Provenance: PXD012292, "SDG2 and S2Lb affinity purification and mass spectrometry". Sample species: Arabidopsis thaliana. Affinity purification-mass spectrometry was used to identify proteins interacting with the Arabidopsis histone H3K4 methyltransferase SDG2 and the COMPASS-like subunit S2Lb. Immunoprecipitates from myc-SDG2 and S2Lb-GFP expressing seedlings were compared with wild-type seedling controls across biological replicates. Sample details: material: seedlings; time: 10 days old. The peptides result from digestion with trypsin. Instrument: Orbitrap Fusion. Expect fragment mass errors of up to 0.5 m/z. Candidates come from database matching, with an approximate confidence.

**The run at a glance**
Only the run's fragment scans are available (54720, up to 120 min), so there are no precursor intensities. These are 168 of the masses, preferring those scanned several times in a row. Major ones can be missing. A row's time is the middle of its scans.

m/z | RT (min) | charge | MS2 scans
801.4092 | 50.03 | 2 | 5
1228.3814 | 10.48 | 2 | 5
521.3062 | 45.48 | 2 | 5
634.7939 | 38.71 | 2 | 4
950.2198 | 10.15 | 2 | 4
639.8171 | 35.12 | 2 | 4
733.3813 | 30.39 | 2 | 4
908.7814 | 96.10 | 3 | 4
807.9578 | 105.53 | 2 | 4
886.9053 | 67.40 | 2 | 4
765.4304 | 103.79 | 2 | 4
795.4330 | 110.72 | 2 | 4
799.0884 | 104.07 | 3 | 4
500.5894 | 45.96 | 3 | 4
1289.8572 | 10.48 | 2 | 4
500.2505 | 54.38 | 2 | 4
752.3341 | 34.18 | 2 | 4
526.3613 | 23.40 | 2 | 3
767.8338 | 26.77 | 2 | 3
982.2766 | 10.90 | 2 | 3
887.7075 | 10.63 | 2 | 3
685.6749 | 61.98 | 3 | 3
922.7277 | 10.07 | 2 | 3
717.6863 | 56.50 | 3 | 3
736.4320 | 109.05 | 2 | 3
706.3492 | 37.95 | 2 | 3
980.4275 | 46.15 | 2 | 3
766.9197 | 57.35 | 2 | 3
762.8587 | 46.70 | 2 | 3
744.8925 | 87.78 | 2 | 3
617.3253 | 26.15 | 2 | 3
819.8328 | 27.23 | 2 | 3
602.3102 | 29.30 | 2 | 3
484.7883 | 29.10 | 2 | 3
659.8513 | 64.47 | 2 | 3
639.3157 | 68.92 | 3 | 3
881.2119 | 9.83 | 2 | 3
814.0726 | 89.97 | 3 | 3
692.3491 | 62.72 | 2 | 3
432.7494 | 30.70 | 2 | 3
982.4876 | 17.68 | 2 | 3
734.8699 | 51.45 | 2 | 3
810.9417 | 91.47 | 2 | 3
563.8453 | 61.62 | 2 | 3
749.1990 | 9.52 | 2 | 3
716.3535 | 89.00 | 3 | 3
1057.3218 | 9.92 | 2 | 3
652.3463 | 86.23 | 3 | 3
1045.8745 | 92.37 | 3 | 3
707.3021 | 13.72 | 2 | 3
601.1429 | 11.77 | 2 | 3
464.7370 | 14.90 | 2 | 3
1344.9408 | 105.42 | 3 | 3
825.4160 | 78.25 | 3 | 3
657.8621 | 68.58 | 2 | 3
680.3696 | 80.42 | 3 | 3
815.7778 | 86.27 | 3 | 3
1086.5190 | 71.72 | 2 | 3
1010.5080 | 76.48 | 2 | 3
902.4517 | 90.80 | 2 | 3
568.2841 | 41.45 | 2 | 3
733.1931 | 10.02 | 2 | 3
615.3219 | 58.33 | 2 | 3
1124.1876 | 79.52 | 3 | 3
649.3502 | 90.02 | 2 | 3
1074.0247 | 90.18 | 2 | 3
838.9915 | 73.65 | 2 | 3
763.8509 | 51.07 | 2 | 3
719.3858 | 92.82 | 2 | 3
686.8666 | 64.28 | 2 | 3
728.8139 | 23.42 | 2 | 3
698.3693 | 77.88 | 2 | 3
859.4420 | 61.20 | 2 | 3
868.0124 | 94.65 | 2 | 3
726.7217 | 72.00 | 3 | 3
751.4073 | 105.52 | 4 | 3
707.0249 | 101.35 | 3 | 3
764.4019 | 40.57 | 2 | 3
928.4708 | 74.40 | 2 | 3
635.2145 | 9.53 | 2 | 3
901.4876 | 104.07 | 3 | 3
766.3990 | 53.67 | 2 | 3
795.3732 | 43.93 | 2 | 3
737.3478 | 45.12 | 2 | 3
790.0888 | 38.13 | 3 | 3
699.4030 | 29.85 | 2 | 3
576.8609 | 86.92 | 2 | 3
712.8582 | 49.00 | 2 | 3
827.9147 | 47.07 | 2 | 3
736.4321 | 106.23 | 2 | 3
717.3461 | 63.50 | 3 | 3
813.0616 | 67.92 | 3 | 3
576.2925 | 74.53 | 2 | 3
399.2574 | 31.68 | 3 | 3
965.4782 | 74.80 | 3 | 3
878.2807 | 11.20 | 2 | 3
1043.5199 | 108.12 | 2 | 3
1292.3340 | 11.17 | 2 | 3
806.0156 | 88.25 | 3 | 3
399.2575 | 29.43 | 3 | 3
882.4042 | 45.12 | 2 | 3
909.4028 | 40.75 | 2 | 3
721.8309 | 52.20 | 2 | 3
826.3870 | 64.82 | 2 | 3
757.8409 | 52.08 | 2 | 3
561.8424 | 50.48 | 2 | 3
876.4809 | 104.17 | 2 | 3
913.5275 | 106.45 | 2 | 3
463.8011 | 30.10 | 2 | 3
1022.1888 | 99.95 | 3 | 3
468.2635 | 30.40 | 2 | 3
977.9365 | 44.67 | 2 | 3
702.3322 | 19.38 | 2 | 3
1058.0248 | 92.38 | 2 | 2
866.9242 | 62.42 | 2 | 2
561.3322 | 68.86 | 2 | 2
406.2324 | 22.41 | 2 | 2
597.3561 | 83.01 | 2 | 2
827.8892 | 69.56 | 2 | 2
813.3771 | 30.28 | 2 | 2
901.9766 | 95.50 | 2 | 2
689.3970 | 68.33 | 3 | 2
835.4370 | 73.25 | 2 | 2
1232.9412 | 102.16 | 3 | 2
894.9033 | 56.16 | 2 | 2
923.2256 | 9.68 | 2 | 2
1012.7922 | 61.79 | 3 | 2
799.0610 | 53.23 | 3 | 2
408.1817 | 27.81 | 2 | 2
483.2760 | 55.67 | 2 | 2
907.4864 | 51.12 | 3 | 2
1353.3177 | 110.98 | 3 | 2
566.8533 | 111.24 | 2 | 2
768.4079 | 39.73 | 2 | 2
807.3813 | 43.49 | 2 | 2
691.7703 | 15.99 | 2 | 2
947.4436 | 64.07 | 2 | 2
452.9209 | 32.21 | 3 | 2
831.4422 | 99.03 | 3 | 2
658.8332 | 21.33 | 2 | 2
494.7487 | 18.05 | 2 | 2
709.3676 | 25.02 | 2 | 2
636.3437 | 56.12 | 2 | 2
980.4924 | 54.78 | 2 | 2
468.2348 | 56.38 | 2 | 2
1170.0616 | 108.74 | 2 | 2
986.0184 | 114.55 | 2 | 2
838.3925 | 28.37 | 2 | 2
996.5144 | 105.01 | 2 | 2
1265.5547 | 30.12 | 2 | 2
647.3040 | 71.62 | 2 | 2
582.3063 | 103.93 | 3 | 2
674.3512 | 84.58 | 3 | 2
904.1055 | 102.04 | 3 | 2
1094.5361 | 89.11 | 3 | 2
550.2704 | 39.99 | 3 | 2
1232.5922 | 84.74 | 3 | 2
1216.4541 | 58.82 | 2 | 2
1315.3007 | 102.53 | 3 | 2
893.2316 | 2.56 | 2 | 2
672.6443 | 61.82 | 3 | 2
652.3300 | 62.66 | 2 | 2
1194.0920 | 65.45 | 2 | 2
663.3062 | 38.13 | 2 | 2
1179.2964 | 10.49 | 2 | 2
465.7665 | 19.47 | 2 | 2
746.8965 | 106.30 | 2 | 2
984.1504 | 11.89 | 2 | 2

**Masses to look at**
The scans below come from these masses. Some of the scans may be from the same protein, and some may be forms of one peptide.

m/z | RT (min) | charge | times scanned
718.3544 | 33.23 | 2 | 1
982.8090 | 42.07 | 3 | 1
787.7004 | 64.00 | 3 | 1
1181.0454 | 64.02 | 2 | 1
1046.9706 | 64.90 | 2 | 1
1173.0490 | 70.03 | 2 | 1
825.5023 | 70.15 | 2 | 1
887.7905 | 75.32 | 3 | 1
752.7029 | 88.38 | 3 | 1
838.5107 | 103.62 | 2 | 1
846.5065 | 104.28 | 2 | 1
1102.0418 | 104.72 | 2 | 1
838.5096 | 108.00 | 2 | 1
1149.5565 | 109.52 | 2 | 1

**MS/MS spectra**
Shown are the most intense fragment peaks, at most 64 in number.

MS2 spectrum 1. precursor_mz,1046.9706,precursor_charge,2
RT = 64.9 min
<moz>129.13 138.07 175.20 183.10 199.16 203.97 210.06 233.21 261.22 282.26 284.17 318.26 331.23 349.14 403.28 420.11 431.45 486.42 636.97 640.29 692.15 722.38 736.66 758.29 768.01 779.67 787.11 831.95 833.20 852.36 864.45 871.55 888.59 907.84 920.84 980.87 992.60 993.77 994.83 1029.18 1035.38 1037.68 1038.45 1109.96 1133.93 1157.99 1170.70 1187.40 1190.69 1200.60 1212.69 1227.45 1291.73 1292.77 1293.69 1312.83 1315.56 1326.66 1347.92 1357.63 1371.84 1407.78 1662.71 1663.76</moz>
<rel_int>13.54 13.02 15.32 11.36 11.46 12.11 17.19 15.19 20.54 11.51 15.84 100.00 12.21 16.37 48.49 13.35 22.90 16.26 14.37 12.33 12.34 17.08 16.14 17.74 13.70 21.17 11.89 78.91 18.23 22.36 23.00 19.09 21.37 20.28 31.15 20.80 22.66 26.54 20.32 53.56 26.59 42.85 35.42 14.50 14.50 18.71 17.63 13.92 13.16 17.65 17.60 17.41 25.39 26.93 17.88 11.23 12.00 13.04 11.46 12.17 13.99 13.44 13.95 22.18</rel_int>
Peptide: IFGLPGDEKANVDDDSAQDS, favoured, 80%
From: Pre-mRNA-processing factor 19 homolog 2 (PRP19B, O22785), if the peptide is right
Peak assignments: b3 = 318.26 | y16++ = 831.95 | a4 or y4-NH3 = 403.28 | p-H2O++ = 1037.68 | b4 = 431.45 | y8 = 852.36 | y17++ = 888.59 | b2 = 261.22 | y3 = 349.14 | b14++ = 736.66 | a2 = 233.21 | y16 = 1662.71 | y4 = 420.11 | y3-H2O = 331.23

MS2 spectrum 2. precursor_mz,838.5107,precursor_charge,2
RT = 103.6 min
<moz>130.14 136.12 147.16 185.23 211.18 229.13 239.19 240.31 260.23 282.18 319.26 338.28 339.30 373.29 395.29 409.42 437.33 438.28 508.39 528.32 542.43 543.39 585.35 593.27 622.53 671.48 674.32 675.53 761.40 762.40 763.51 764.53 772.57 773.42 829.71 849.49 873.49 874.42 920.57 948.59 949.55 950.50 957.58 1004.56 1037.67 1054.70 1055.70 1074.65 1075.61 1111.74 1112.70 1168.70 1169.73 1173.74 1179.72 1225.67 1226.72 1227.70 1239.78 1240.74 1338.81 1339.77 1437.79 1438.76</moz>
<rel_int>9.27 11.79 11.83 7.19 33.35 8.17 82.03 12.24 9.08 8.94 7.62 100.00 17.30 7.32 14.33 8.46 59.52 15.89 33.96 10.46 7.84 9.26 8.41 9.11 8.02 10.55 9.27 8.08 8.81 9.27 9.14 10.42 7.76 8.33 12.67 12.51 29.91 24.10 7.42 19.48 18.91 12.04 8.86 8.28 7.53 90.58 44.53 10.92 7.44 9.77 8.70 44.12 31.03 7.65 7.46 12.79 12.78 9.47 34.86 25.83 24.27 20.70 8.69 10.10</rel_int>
Peptide: (+26)-VLVVANPANTNALILK, probable, 85%
From: Malate dehydrogenase 1, cytoplasmic (MDH1, P93819) (or a close relative)
Peak assignments: b3 = 338.28 | y10 = 1054.70 | b2 = 239.19 | b4 = 437.33 | y10 isotope = 1055.70 | y11 = 1168.70 | y12 = 1239.78 | b5 = 508.39 | a2 = 211.18 | y11 isotope = 1169.73 | y12 isotope = 1240.74 | y13 = 1338.81 | y13 isotope = 1339.77 | b4 isotope = 438.28 | p-H2O++ = 829.71 | y1 = 147.16 | y6 = 671.48 | y1-NH3 = 130.14 | y2 = 260.23 | y9 = 957.58 | y14 = 1437.79 | a4 = 409.42 | b8-NH3 = 773.42 | b6 = 622.53 | b12-NH3 = 1173.74 | y10-NH3 = 1037.67 | y3 = 373.29

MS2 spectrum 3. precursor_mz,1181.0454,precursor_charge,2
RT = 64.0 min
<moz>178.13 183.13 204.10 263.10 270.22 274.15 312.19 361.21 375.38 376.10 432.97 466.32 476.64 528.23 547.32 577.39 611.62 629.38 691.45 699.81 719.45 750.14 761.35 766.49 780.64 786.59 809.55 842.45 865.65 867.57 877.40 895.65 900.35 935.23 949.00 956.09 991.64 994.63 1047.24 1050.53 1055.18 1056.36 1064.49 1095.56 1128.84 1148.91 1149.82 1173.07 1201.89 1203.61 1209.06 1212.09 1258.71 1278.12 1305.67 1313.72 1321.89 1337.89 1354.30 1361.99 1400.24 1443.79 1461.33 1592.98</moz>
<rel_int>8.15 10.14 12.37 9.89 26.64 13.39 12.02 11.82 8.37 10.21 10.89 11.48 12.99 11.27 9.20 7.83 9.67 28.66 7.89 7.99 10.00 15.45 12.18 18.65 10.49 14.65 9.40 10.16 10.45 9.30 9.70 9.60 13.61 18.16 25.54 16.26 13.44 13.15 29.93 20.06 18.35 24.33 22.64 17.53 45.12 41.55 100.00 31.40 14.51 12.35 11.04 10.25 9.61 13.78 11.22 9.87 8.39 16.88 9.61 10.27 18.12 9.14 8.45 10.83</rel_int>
Peptide: M(ox)DLTAEELKEEKDLAYSC(cam)LS, secure, 99%
From: Malate dehydrogenase 1, cytoplasmic (MDH1, P93819) (or a close relative)
Peak assignments: b19++ = 1128.84 | b9 = 1047.24 | y5 = 629.38 | y9 = 1056.36 | y4 = 466.32 | b11 = 1305.67 | b3 = 376.10 | b2 = 263.10

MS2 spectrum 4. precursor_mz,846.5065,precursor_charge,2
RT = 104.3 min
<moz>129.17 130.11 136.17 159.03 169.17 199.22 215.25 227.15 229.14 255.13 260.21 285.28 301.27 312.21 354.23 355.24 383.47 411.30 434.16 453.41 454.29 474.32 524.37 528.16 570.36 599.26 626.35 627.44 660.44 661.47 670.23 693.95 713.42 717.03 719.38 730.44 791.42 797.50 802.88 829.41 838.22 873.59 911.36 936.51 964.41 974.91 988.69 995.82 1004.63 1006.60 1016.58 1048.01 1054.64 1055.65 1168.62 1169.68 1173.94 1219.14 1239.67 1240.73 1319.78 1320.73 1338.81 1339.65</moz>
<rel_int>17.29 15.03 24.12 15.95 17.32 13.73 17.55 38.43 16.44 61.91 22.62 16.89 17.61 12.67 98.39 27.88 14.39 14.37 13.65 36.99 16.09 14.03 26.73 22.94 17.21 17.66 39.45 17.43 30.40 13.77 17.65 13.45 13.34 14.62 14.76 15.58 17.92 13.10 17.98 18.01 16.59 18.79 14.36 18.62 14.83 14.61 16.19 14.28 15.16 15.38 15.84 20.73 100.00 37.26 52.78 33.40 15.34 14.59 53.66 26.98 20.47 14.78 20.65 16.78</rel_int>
Peptide: (ac)-VLVVANPANTNALILK, outside chance, 35%
From: Malate dehydrogenase 1, cytoplasmic (MDH1, P93819) (or a close relative), if the peptide is right
Peak assignments: y10 = 1054.64 | b3 = 354.23 | b2 = 255.13 | y12 = 1239.67 | y11 = 1168.62 | a2 = 227.15 | y10 isotope = 1055.65 | b4 = 453.41 | y11 isotope = 1169.68 | y12 isotope = 1240.73 | b5 = 524.37 | y2 = 260.21 | y13 = 1338.81 | b13 = 1319.78 | y1-H2O = 129.17 | y13 isotope = 1339.65 | b10-NH3 = 1004.63 | y14++ = 719.38

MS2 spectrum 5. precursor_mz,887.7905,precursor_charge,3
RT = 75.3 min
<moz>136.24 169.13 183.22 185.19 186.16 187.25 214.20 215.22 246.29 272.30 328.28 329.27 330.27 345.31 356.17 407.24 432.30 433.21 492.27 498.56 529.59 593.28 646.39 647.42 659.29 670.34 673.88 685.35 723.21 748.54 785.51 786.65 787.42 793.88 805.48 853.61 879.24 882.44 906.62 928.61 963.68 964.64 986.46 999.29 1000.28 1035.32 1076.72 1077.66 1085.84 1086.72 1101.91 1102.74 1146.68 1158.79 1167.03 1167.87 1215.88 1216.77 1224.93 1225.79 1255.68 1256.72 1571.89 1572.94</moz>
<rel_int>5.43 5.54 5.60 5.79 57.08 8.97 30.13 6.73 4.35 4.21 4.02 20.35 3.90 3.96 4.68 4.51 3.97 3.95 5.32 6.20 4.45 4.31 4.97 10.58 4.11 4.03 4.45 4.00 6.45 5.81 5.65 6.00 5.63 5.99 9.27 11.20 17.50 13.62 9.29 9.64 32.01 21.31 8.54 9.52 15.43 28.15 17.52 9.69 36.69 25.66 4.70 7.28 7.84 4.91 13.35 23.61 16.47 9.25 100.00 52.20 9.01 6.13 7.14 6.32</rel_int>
Peptide: NVDYTAAAFHPDGLILGTGTSQSVVK, secure, 99%
From: Pre-mRNA-processing factor 19 homolog 2 (PRP19B, O22785)
Peak assignments: y24++ = 1224.93 | a2 = 186.16 | y22++ = 1085.84 | y10 = 963.68 | b2 = 214.20 | y21++ = 1035.32 | y10 isotope = 964.64 | b3 = 329.27 | y11 = 1076.72 | y24-H2O++ = 1215.88 | y23++ = 1167.03 | y6 or b6-NH3 = 647.42 | y11 isotope = 1077.66 | y18++ = 928.61 | b20-H2O++ = 999.29 | y9 = 906.62 | y8 = 805.48 | y16 = 1571.89 | y16 isotope = 1572.94 | y16++ = 786.65 | y7 = 748.54 | Imm-Y = 136.24 | b4 = 492.27 | b6-H2O = 646.39 | y2 = 246.29 | b5 = 593.28 | y3-NH3 = 328.28 | y4 = 432.30 | y3 = 345.31

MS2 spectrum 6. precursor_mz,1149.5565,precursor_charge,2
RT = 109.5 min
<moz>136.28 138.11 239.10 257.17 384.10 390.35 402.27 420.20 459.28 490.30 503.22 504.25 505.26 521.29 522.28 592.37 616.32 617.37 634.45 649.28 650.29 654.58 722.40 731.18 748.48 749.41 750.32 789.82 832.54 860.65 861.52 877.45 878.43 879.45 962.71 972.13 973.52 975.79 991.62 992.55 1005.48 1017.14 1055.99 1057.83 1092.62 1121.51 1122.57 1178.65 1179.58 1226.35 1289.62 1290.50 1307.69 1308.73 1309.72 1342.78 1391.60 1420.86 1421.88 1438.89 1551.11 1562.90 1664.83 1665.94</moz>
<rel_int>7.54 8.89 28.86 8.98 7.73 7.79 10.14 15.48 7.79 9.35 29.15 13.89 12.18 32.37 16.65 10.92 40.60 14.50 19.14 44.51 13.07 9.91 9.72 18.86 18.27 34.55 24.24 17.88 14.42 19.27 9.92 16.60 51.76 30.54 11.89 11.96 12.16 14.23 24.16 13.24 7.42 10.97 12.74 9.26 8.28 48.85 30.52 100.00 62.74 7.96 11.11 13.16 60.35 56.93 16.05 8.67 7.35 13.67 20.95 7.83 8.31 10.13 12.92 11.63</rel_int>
Peptide: (ac)-LTYTLDEIEGPFEVGSDGSVK, favoured, 75%
From: Oxygen-evolving enhancer protein 1-2, chloroplastic (PSBO2, Q9S841), if the peptide is right
Peak assignments: y12 = 1178.65 | y12 isotope = 1179.58 | y13 = 1307.69 | y13 isotope = 1308.73 | b7 = 878.43 | y11 = 1121.51 | y7 = 649.28 | b5-H2O = 616.32 | b6 = 749.41 | b4 = 521.29 | b7 isotope = 879.45 | y11 isotope = 1122.57 | b4-H2O = 503.22 | b2-H2O = 239.10 | b8 = 991.62 | b12 = 1421.88 | b5 = 634.45 | y8 = 748.48 | y9 = 877.45 | b3 = 420.20 | b5-H2O isotope = 617.37 | y14 = 1420.86 | b8 isotope = 992.55 | y7 isotope = 650.29 | y16 = 1664.83 | b8-H2O = 973.52 | y16 isotope = 1665.94 | y13-H2O = 1289.62 | y6 = 592.37 | b3-H2O = 402.27 | y13++ = 654.58 | b2 = 257.17 | a9 = 1092.62 | y4 = 390.35 | Imm-Y = 136.28

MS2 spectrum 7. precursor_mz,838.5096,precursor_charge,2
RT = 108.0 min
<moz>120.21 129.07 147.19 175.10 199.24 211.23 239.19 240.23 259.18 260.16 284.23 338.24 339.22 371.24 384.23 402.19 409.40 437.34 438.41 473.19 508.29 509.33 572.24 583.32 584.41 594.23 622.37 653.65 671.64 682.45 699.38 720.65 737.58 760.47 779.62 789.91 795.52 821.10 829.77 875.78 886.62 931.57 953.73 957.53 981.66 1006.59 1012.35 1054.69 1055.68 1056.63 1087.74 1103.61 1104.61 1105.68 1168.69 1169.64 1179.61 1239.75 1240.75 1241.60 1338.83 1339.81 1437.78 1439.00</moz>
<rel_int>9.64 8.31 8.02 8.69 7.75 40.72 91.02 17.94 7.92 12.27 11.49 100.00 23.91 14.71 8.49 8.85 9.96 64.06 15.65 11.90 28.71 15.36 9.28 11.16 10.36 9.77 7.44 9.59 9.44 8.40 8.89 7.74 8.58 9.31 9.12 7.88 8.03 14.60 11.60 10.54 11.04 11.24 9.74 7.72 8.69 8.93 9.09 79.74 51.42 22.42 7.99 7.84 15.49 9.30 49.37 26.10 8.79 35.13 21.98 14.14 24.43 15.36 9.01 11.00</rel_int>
Same precursor as scan 2, but 4 min later. Recurring here: that scan's y1, y2, y9, y10, y11, y12, y13 and y14.
Peptide: (+26)-VLVVANPANTNALILK, probable, 85%
From: Malate dehydrogenase 1, cytoplasmic (MDH1, P93819) (or a close relative)
Peak assignments: b3 = 338.24 | b2 = 239.19 | y10 = 1054.69 | b4 = 437.34 | y10 isotope = 1055.68 | y11 = 1168.69 | a2 = 211.23 | y12 = 1239.75 | b5 = 508.29 | y11 isotope = 1169.64 | y13 = 1338.83 | y12 isotope = 1240.75 | b4 isotope = 438.41 | y13 isotope = 1339.81 | y2 = 260.16 | p-H2O++ = 829.77 | y8 = 886.62 | a4 = 409.40 | y14 = 1437.78 | y1-H2O = 129.07 | y1 = 147.19 | y9 = 957.53 | b6 = 622.37

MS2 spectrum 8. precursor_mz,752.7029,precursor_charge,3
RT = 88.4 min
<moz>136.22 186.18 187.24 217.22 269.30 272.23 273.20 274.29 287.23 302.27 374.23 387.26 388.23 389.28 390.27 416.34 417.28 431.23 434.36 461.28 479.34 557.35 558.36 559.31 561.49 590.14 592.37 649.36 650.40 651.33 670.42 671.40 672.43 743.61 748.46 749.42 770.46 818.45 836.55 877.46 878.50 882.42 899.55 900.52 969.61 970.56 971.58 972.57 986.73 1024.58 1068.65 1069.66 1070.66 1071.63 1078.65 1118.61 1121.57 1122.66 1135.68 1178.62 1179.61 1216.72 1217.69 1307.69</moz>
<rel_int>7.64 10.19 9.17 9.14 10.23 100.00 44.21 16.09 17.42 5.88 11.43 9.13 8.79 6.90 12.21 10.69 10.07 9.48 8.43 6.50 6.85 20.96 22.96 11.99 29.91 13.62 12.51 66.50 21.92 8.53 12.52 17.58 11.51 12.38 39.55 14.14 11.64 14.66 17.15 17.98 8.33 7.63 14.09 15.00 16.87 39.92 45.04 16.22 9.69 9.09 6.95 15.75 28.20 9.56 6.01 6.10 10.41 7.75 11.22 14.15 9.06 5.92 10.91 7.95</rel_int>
Peptide: LTYTLDEIEGPFEVGSDGSVK, secure, 99%
From: Oxygen-evolving enhancer protein 1-2, chloroplastic (PSBO2, Q9S841)
Peak assignments: y7 = 649.36 | y8 = 748.46 | y11++ = 561.49 | y7 isotope = 650.40 | y9 = 877.46 | b7 = 836.55 | b7-H2O = 818.45 | y12 = 1178.62 | y8 isotope = 749.42 | y12++ = 590.14 | y6 or b5 = 592.37 | y4 = 390.27 | b10 = 1135.68 | y11 = 1121.57 | y10 = 1024.58 | y12 isotope = 1179.61 | y9 isotope = 878.50 | y13 = 1307.69 | y11 isotope = 1122.66 | Imm-Y = 136.22 | b4 = 479.34 | b4-H2O = 461.28 | b9 = 1078.65

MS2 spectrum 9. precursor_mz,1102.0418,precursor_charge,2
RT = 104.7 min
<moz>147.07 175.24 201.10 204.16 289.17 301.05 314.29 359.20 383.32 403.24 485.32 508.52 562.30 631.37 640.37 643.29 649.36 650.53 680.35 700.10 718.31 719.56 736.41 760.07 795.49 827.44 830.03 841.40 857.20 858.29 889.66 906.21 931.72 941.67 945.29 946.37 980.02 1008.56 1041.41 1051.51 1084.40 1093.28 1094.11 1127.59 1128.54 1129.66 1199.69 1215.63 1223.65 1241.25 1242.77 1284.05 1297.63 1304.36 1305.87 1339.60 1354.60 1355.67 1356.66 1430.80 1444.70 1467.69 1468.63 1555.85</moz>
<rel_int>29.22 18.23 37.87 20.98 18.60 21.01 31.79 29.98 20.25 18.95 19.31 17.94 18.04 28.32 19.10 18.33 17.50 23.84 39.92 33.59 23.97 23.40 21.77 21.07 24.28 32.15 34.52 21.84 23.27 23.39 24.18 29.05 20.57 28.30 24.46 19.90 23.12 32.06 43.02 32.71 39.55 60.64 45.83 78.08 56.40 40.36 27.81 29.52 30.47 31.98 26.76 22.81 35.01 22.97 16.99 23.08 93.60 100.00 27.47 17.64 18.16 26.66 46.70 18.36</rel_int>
Peptide: AELFTSSIGGLSMNDFIMAAK, secure, 99%
From: Probable pterin-4-alpha-carbinolamine dehydratase, chloroplastic (ATP1, Q9LU63)
Peak assignments: y13 = 1354.60 | y10 = 1127.59 | p-H2O++ = 1093.28 | y10 isotope = 1128.54 | y6 = 680.35 | b2 = 201.10 | y12 = 1297.63 | b3 = 314.29 | y1 = 147.07 | b6-H2O = 631.37 | y14 = 1467.69 | y7 = 795.49 | b7-H2O = 718.31 | b7 = 736.41 | y12-H2O++ = 640.37 | y4-NH3 = 403.24 | y3 = 289.17 | b5 = 562.30 | b6 = 649.36

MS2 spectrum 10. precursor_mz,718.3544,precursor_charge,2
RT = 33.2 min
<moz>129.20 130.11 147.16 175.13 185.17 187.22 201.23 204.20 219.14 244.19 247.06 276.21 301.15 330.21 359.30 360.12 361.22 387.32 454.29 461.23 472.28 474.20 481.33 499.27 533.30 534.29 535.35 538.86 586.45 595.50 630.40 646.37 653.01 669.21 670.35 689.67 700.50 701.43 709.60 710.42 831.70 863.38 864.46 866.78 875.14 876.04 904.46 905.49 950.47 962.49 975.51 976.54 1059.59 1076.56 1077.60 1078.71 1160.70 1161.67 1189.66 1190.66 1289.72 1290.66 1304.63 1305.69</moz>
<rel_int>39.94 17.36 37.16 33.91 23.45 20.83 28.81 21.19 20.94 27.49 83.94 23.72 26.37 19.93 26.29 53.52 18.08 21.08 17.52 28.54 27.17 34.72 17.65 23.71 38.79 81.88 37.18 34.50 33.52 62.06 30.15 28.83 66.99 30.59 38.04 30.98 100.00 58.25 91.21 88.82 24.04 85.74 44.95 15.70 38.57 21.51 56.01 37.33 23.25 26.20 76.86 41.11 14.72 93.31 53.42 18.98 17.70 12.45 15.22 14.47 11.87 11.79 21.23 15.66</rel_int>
Peptide: MDLTAEELKEEK, secure, 99%
From: Malate dehydrogenase 1, cytoplasmic (MDH1, P93819) (or a close relative)
Peak assignments: y9 = 1076.56 | p-H2O++ = 709.60 | b2 = 247.06 | y8 = 975.51 | y11++ = 653.01 | y10++ = 595.50 | y7 = 904.46 | b3 = 360.12 | y9 isotope = 1077.60 | y8 isotope = 976.54 | y1-H2O = 129.20 | y4 = 533.30 | y7 isotope = 905.49 | y1 = 147.16 | y9++ = 538.86 | y5 = 646.37 | b4 = 461.23 | y2 = 276.21 | y11 = 1304.63 | a2 = 219.14 | b3 isotope = 361.22 | b10 = 1160.70 | y11 isotope = 1305.69 | y10 = 1189.66 | y9-NH3 = 1059.59 | y10 isotope = 1190.66 | b10 isotope = 1161.67 | b11 = 1289.72 | b11 isotope = 1290.66

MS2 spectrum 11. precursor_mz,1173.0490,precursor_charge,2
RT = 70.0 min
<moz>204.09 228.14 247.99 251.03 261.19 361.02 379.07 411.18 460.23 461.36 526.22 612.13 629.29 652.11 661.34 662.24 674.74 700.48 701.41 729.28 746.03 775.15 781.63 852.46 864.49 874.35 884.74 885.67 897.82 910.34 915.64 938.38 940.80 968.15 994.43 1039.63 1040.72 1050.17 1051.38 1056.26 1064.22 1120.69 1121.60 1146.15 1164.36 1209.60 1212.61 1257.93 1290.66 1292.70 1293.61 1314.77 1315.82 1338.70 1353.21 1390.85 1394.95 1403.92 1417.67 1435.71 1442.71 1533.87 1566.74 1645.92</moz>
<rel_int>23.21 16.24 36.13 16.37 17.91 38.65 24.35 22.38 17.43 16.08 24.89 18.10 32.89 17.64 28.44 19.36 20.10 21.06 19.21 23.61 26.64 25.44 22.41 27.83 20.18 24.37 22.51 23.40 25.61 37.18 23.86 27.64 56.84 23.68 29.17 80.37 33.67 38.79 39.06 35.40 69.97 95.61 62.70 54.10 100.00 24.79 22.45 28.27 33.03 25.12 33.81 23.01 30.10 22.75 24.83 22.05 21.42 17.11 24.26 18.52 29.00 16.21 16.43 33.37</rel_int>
Peptide: MDLTAEELKEEKDLAYSC(cam)LS, secure, 99%
From: Malate dehydrogenase 1, cytoplasmic (MDH1, P93819) (or a close relative)
Peak assignments: p-H2O++ = 1164.36 | b19++ = 1120.69 | b18++ = 1064.22 | y18++ = 1050.17 | b14 = 1645.92 | y5 = 629.29 | y12 = 1442.71 | b6 = 661.34 | y3 = 379.07 | b12 = 1417.67 | y6 or b12-H2O++ = 700.48

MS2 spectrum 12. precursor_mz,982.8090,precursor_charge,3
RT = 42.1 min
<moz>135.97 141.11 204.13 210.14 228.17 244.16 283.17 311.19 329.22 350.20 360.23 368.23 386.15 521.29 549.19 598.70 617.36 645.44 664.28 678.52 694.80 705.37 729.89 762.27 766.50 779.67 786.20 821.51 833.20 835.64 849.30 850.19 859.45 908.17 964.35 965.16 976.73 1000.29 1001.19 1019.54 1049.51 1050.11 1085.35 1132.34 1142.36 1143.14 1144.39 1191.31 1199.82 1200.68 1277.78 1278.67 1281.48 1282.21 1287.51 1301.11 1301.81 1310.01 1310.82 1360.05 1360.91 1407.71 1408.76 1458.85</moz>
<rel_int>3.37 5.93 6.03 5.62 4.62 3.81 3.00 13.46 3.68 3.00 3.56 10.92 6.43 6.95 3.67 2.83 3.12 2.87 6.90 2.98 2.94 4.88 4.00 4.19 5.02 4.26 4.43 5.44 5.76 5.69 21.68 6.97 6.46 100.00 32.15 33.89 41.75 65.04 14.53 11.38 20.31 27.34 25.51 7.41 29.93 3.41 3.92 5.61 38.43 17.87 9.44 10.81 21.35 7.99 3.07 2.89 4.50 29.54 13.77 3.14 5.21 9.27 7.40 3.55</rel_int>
Peptide: (+26)-GGSTGYDNAVALPAGGRGDEEELSKENVK, probable, 85%
From: Oxygen-evolving enhancer protein 1-2, chloroplastic (PSBO2, Q9S841)
Peak assignments: y17++ = 908.17 | y19++ = 1000.29 | p-H2O+++ = 976.73 | y23++ = 1199.82 | y18++ = 964.35 | y22++ = 1142.36 | y25++ = 1310.01 | y21++ = 1085.35 | b9 = 849.30 | y24++ = 1281.48 | y20++ = 1049.51 | b4-H2O = 311.19 | b11 = 1019.54 | b5-H2O = 368.23 | b12 = 1132.34 | b9 isotope = 850.19 | b7 = 664.28 | y16++ = 859.45 | b5 = 386.15 | b2 = 141.11 | b3-H2O = 210.14 | b4 = 329.22 | b6 = 549.19 | y3 = 360.23 | Imm-Y = 135.97 | y26++ = 1360.05 | y5 = 617.36

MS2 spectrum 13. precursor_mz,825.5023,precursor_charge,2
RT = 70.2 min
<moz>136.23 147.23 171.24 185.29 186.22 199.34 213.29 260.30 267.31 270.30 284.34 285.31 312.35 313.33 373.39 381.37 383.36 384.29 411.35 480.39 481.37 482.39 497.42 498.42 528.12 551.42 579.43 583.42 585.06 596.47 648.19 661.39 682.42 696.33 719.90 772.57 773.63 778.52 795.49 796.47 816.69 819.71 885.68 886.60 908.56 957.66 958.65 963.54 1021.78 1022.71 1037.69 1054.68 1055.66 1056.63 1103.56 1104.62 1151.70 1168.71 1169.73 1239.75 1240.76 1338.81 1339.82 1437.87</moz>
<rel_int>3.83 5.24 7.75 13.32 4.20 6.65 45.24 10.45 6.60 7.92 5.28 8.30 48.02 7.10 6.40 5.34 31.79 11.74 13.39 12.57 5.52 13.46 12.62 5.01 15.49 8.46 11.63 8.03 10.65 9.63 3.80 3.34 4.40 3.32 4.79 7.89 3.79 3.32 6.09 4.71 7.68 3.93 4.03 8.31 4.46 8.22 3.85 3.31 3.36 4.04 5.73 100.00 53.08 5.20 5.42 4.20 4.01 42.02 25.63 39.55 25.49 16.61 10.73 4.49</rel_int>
Compared with scan 7, this peptide measures about 26.01 Da lighter. Shared peaks include that scan's y2, y8, y9, y10, y11, y12, y13 and y14. Moved by the same mass: that scan's b2 to 213.29, b3 to 312.35, b4 to 411.35, b5 to 482.39, b6 to 596.47.
Peptide: VLVVANPANTNALILK, secure, 99%
From: Malate dehydrogenase 1, cytoplasmic (MDH1, P93819) (or a close relative)
Peak assignments: y10 = 1054.68 | y10 isotope = 1055.66 | b3 = 312.35 | b2 = 213.29 | y11 = 1168.71 | y12 = 1239.75 | a4 = 383.36 | y11 isotope = 1169.73 | y12 isotope = 1240.76 | y13 = 1338.81 | y10++ = 528.12 | b5 = 482.39 | b4 = 411.35 | a2 = 185.29 | b6-NH3 = 579.43 | y13 isotope = 1339.82 | y11++ = 585.06 | y2 = 260.30 | b6 = 596.47 | y8 = 886.60 | y9 = 957.66 | y7 = 772.57 | p-H2O++ = 816.69 | y3 = 373.39 | y10-NH3 = 1037.69 | a3 = 284.34 | y1 = 147.23 | y14 = 1437.87 | y11-NH3 = 1151.70 | y9 isotope = 958.65 | y7 isotope = 773.63

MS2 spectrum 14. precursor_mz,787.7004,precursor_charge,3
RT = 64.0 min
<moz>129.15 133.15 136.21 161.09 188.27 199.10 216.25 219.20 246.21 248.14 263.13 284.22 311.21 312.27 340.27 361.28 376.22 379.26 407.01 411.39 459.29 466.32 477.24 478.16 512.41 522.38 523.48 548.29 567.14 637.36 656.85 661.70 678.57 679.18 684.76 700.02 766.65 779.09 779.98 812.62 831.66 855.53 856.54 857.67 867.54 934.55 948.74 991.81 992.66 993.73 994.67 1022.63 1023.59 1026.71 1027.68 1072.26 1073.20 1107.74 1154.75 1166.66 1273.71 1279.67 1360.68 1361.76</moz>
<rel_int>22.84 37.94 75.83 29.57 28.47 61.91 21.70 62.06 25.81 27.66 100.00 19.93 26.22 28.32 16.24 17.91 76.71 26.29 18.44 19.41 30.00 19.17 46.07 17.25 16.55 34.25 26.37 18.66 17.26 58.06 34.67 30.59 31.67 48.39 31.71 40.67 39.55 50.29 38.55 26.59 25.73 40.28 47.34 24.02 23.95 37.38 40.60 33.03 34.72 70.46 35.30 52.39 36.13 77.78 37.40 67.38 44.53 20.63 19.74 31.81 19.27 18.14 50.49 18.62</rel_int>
Same neutral mass as scan 3, at another charge and at about the same time. Shared peaks include that scan's b2, b3 and y4.
Peptide: M(ox)DLTAEELKEEKDLAYSC(cam)LS, probable, 90%
From: Malate dehydrogenase 1, cytoplasmic (MDH1, P93819) (or a close relative)
Peak assignments: b2 = 263.13 | b3 = 376.22 | Imm-Y = 136.21 | y17++ = 993.73 | b18++ = 1072.26 | y2 = 219.20 | b4 = 477.24 | b16++ = 948.74 | b17+++ = 661.70 | y3 = 379.26 | b14++ = 831.66 | y19++ = 1107.74 | y4 = 466.32 | b5 = 548.29 | y3-H2O = 361.28 | b4 isotope = 478.16

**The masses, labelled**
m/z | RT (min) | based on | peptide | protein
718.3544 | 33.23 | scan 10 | MDLTAEELKEEK | MDH1 (or a close relative)
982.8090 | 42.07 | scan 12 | (+26)-GGSTGYDNAVALPAGGRGDEEELSKENVK | PSBO2
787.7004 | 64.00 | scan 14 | M(ox)DLTAEELKEEKDLAYSC(cam)LS | MDH1 (or a close relative)
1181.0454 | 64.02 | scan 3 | M(ox)DLTAEELKEEKDLAYSC(cam)LS | MDH1 (or a close relative)
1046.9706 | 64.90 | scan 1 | IFGLPGDEKANVDDDSAQDS (uncertain) | PRP19B, if the peptide is right
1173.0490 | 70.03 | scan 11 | MDLTAEELKEEKDLAYSC(cam)LS | MDH1 (or a close relative)
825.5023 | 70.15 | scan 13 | VLVVANPANTNALILK | MDH1 (or a close relative)
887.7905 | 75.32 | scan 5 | NVDYTAAAFHPDGLILGTGTSQSVVK | PRP19B
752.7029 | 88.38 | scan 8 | LTYTLDEIEGPFEVGSDGSVK | PSBO2
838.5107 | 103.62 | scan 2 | (+26)-VLVVANPANTNALILK | MDH1 (or a close relative)
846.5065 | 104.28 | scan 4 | (ac)-VLVVANPANTNALILK (only a guess) | MDH1 (or a close relative), if the peptide is right
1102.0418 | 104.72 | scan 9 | AELFTSSIGGLSMNDFIMAAK | ATP1
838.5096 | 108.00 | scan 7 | (+26)-VLVVANPANTNALILK | MDH1 (or a close relative)
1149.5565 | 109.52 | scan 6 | (ac)-LTYTLDEIEGPFEVGSDGSVK (uncertain) | PSBO2, if the peptide is right

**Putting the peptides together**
- Scans 2, 3, 7, 10, 11, 13 and 14: 3 peptides of Malate dehydrogenase 1, cytoplasmic (MDH1, P93819). These scans cover residues 127-142 and 313-332 of its 332 residues. Each could also come from a close relative. Scan 4 may belong here too.
- Scans 8 and 12: 2 peptides of Oxygen-evolving enhancer protein 1-2, chloroplastic (PSBO2, Q9S841). These scans cover residues 166-186 and 247-275 of its 331 residues. Scan 6 may belong here too.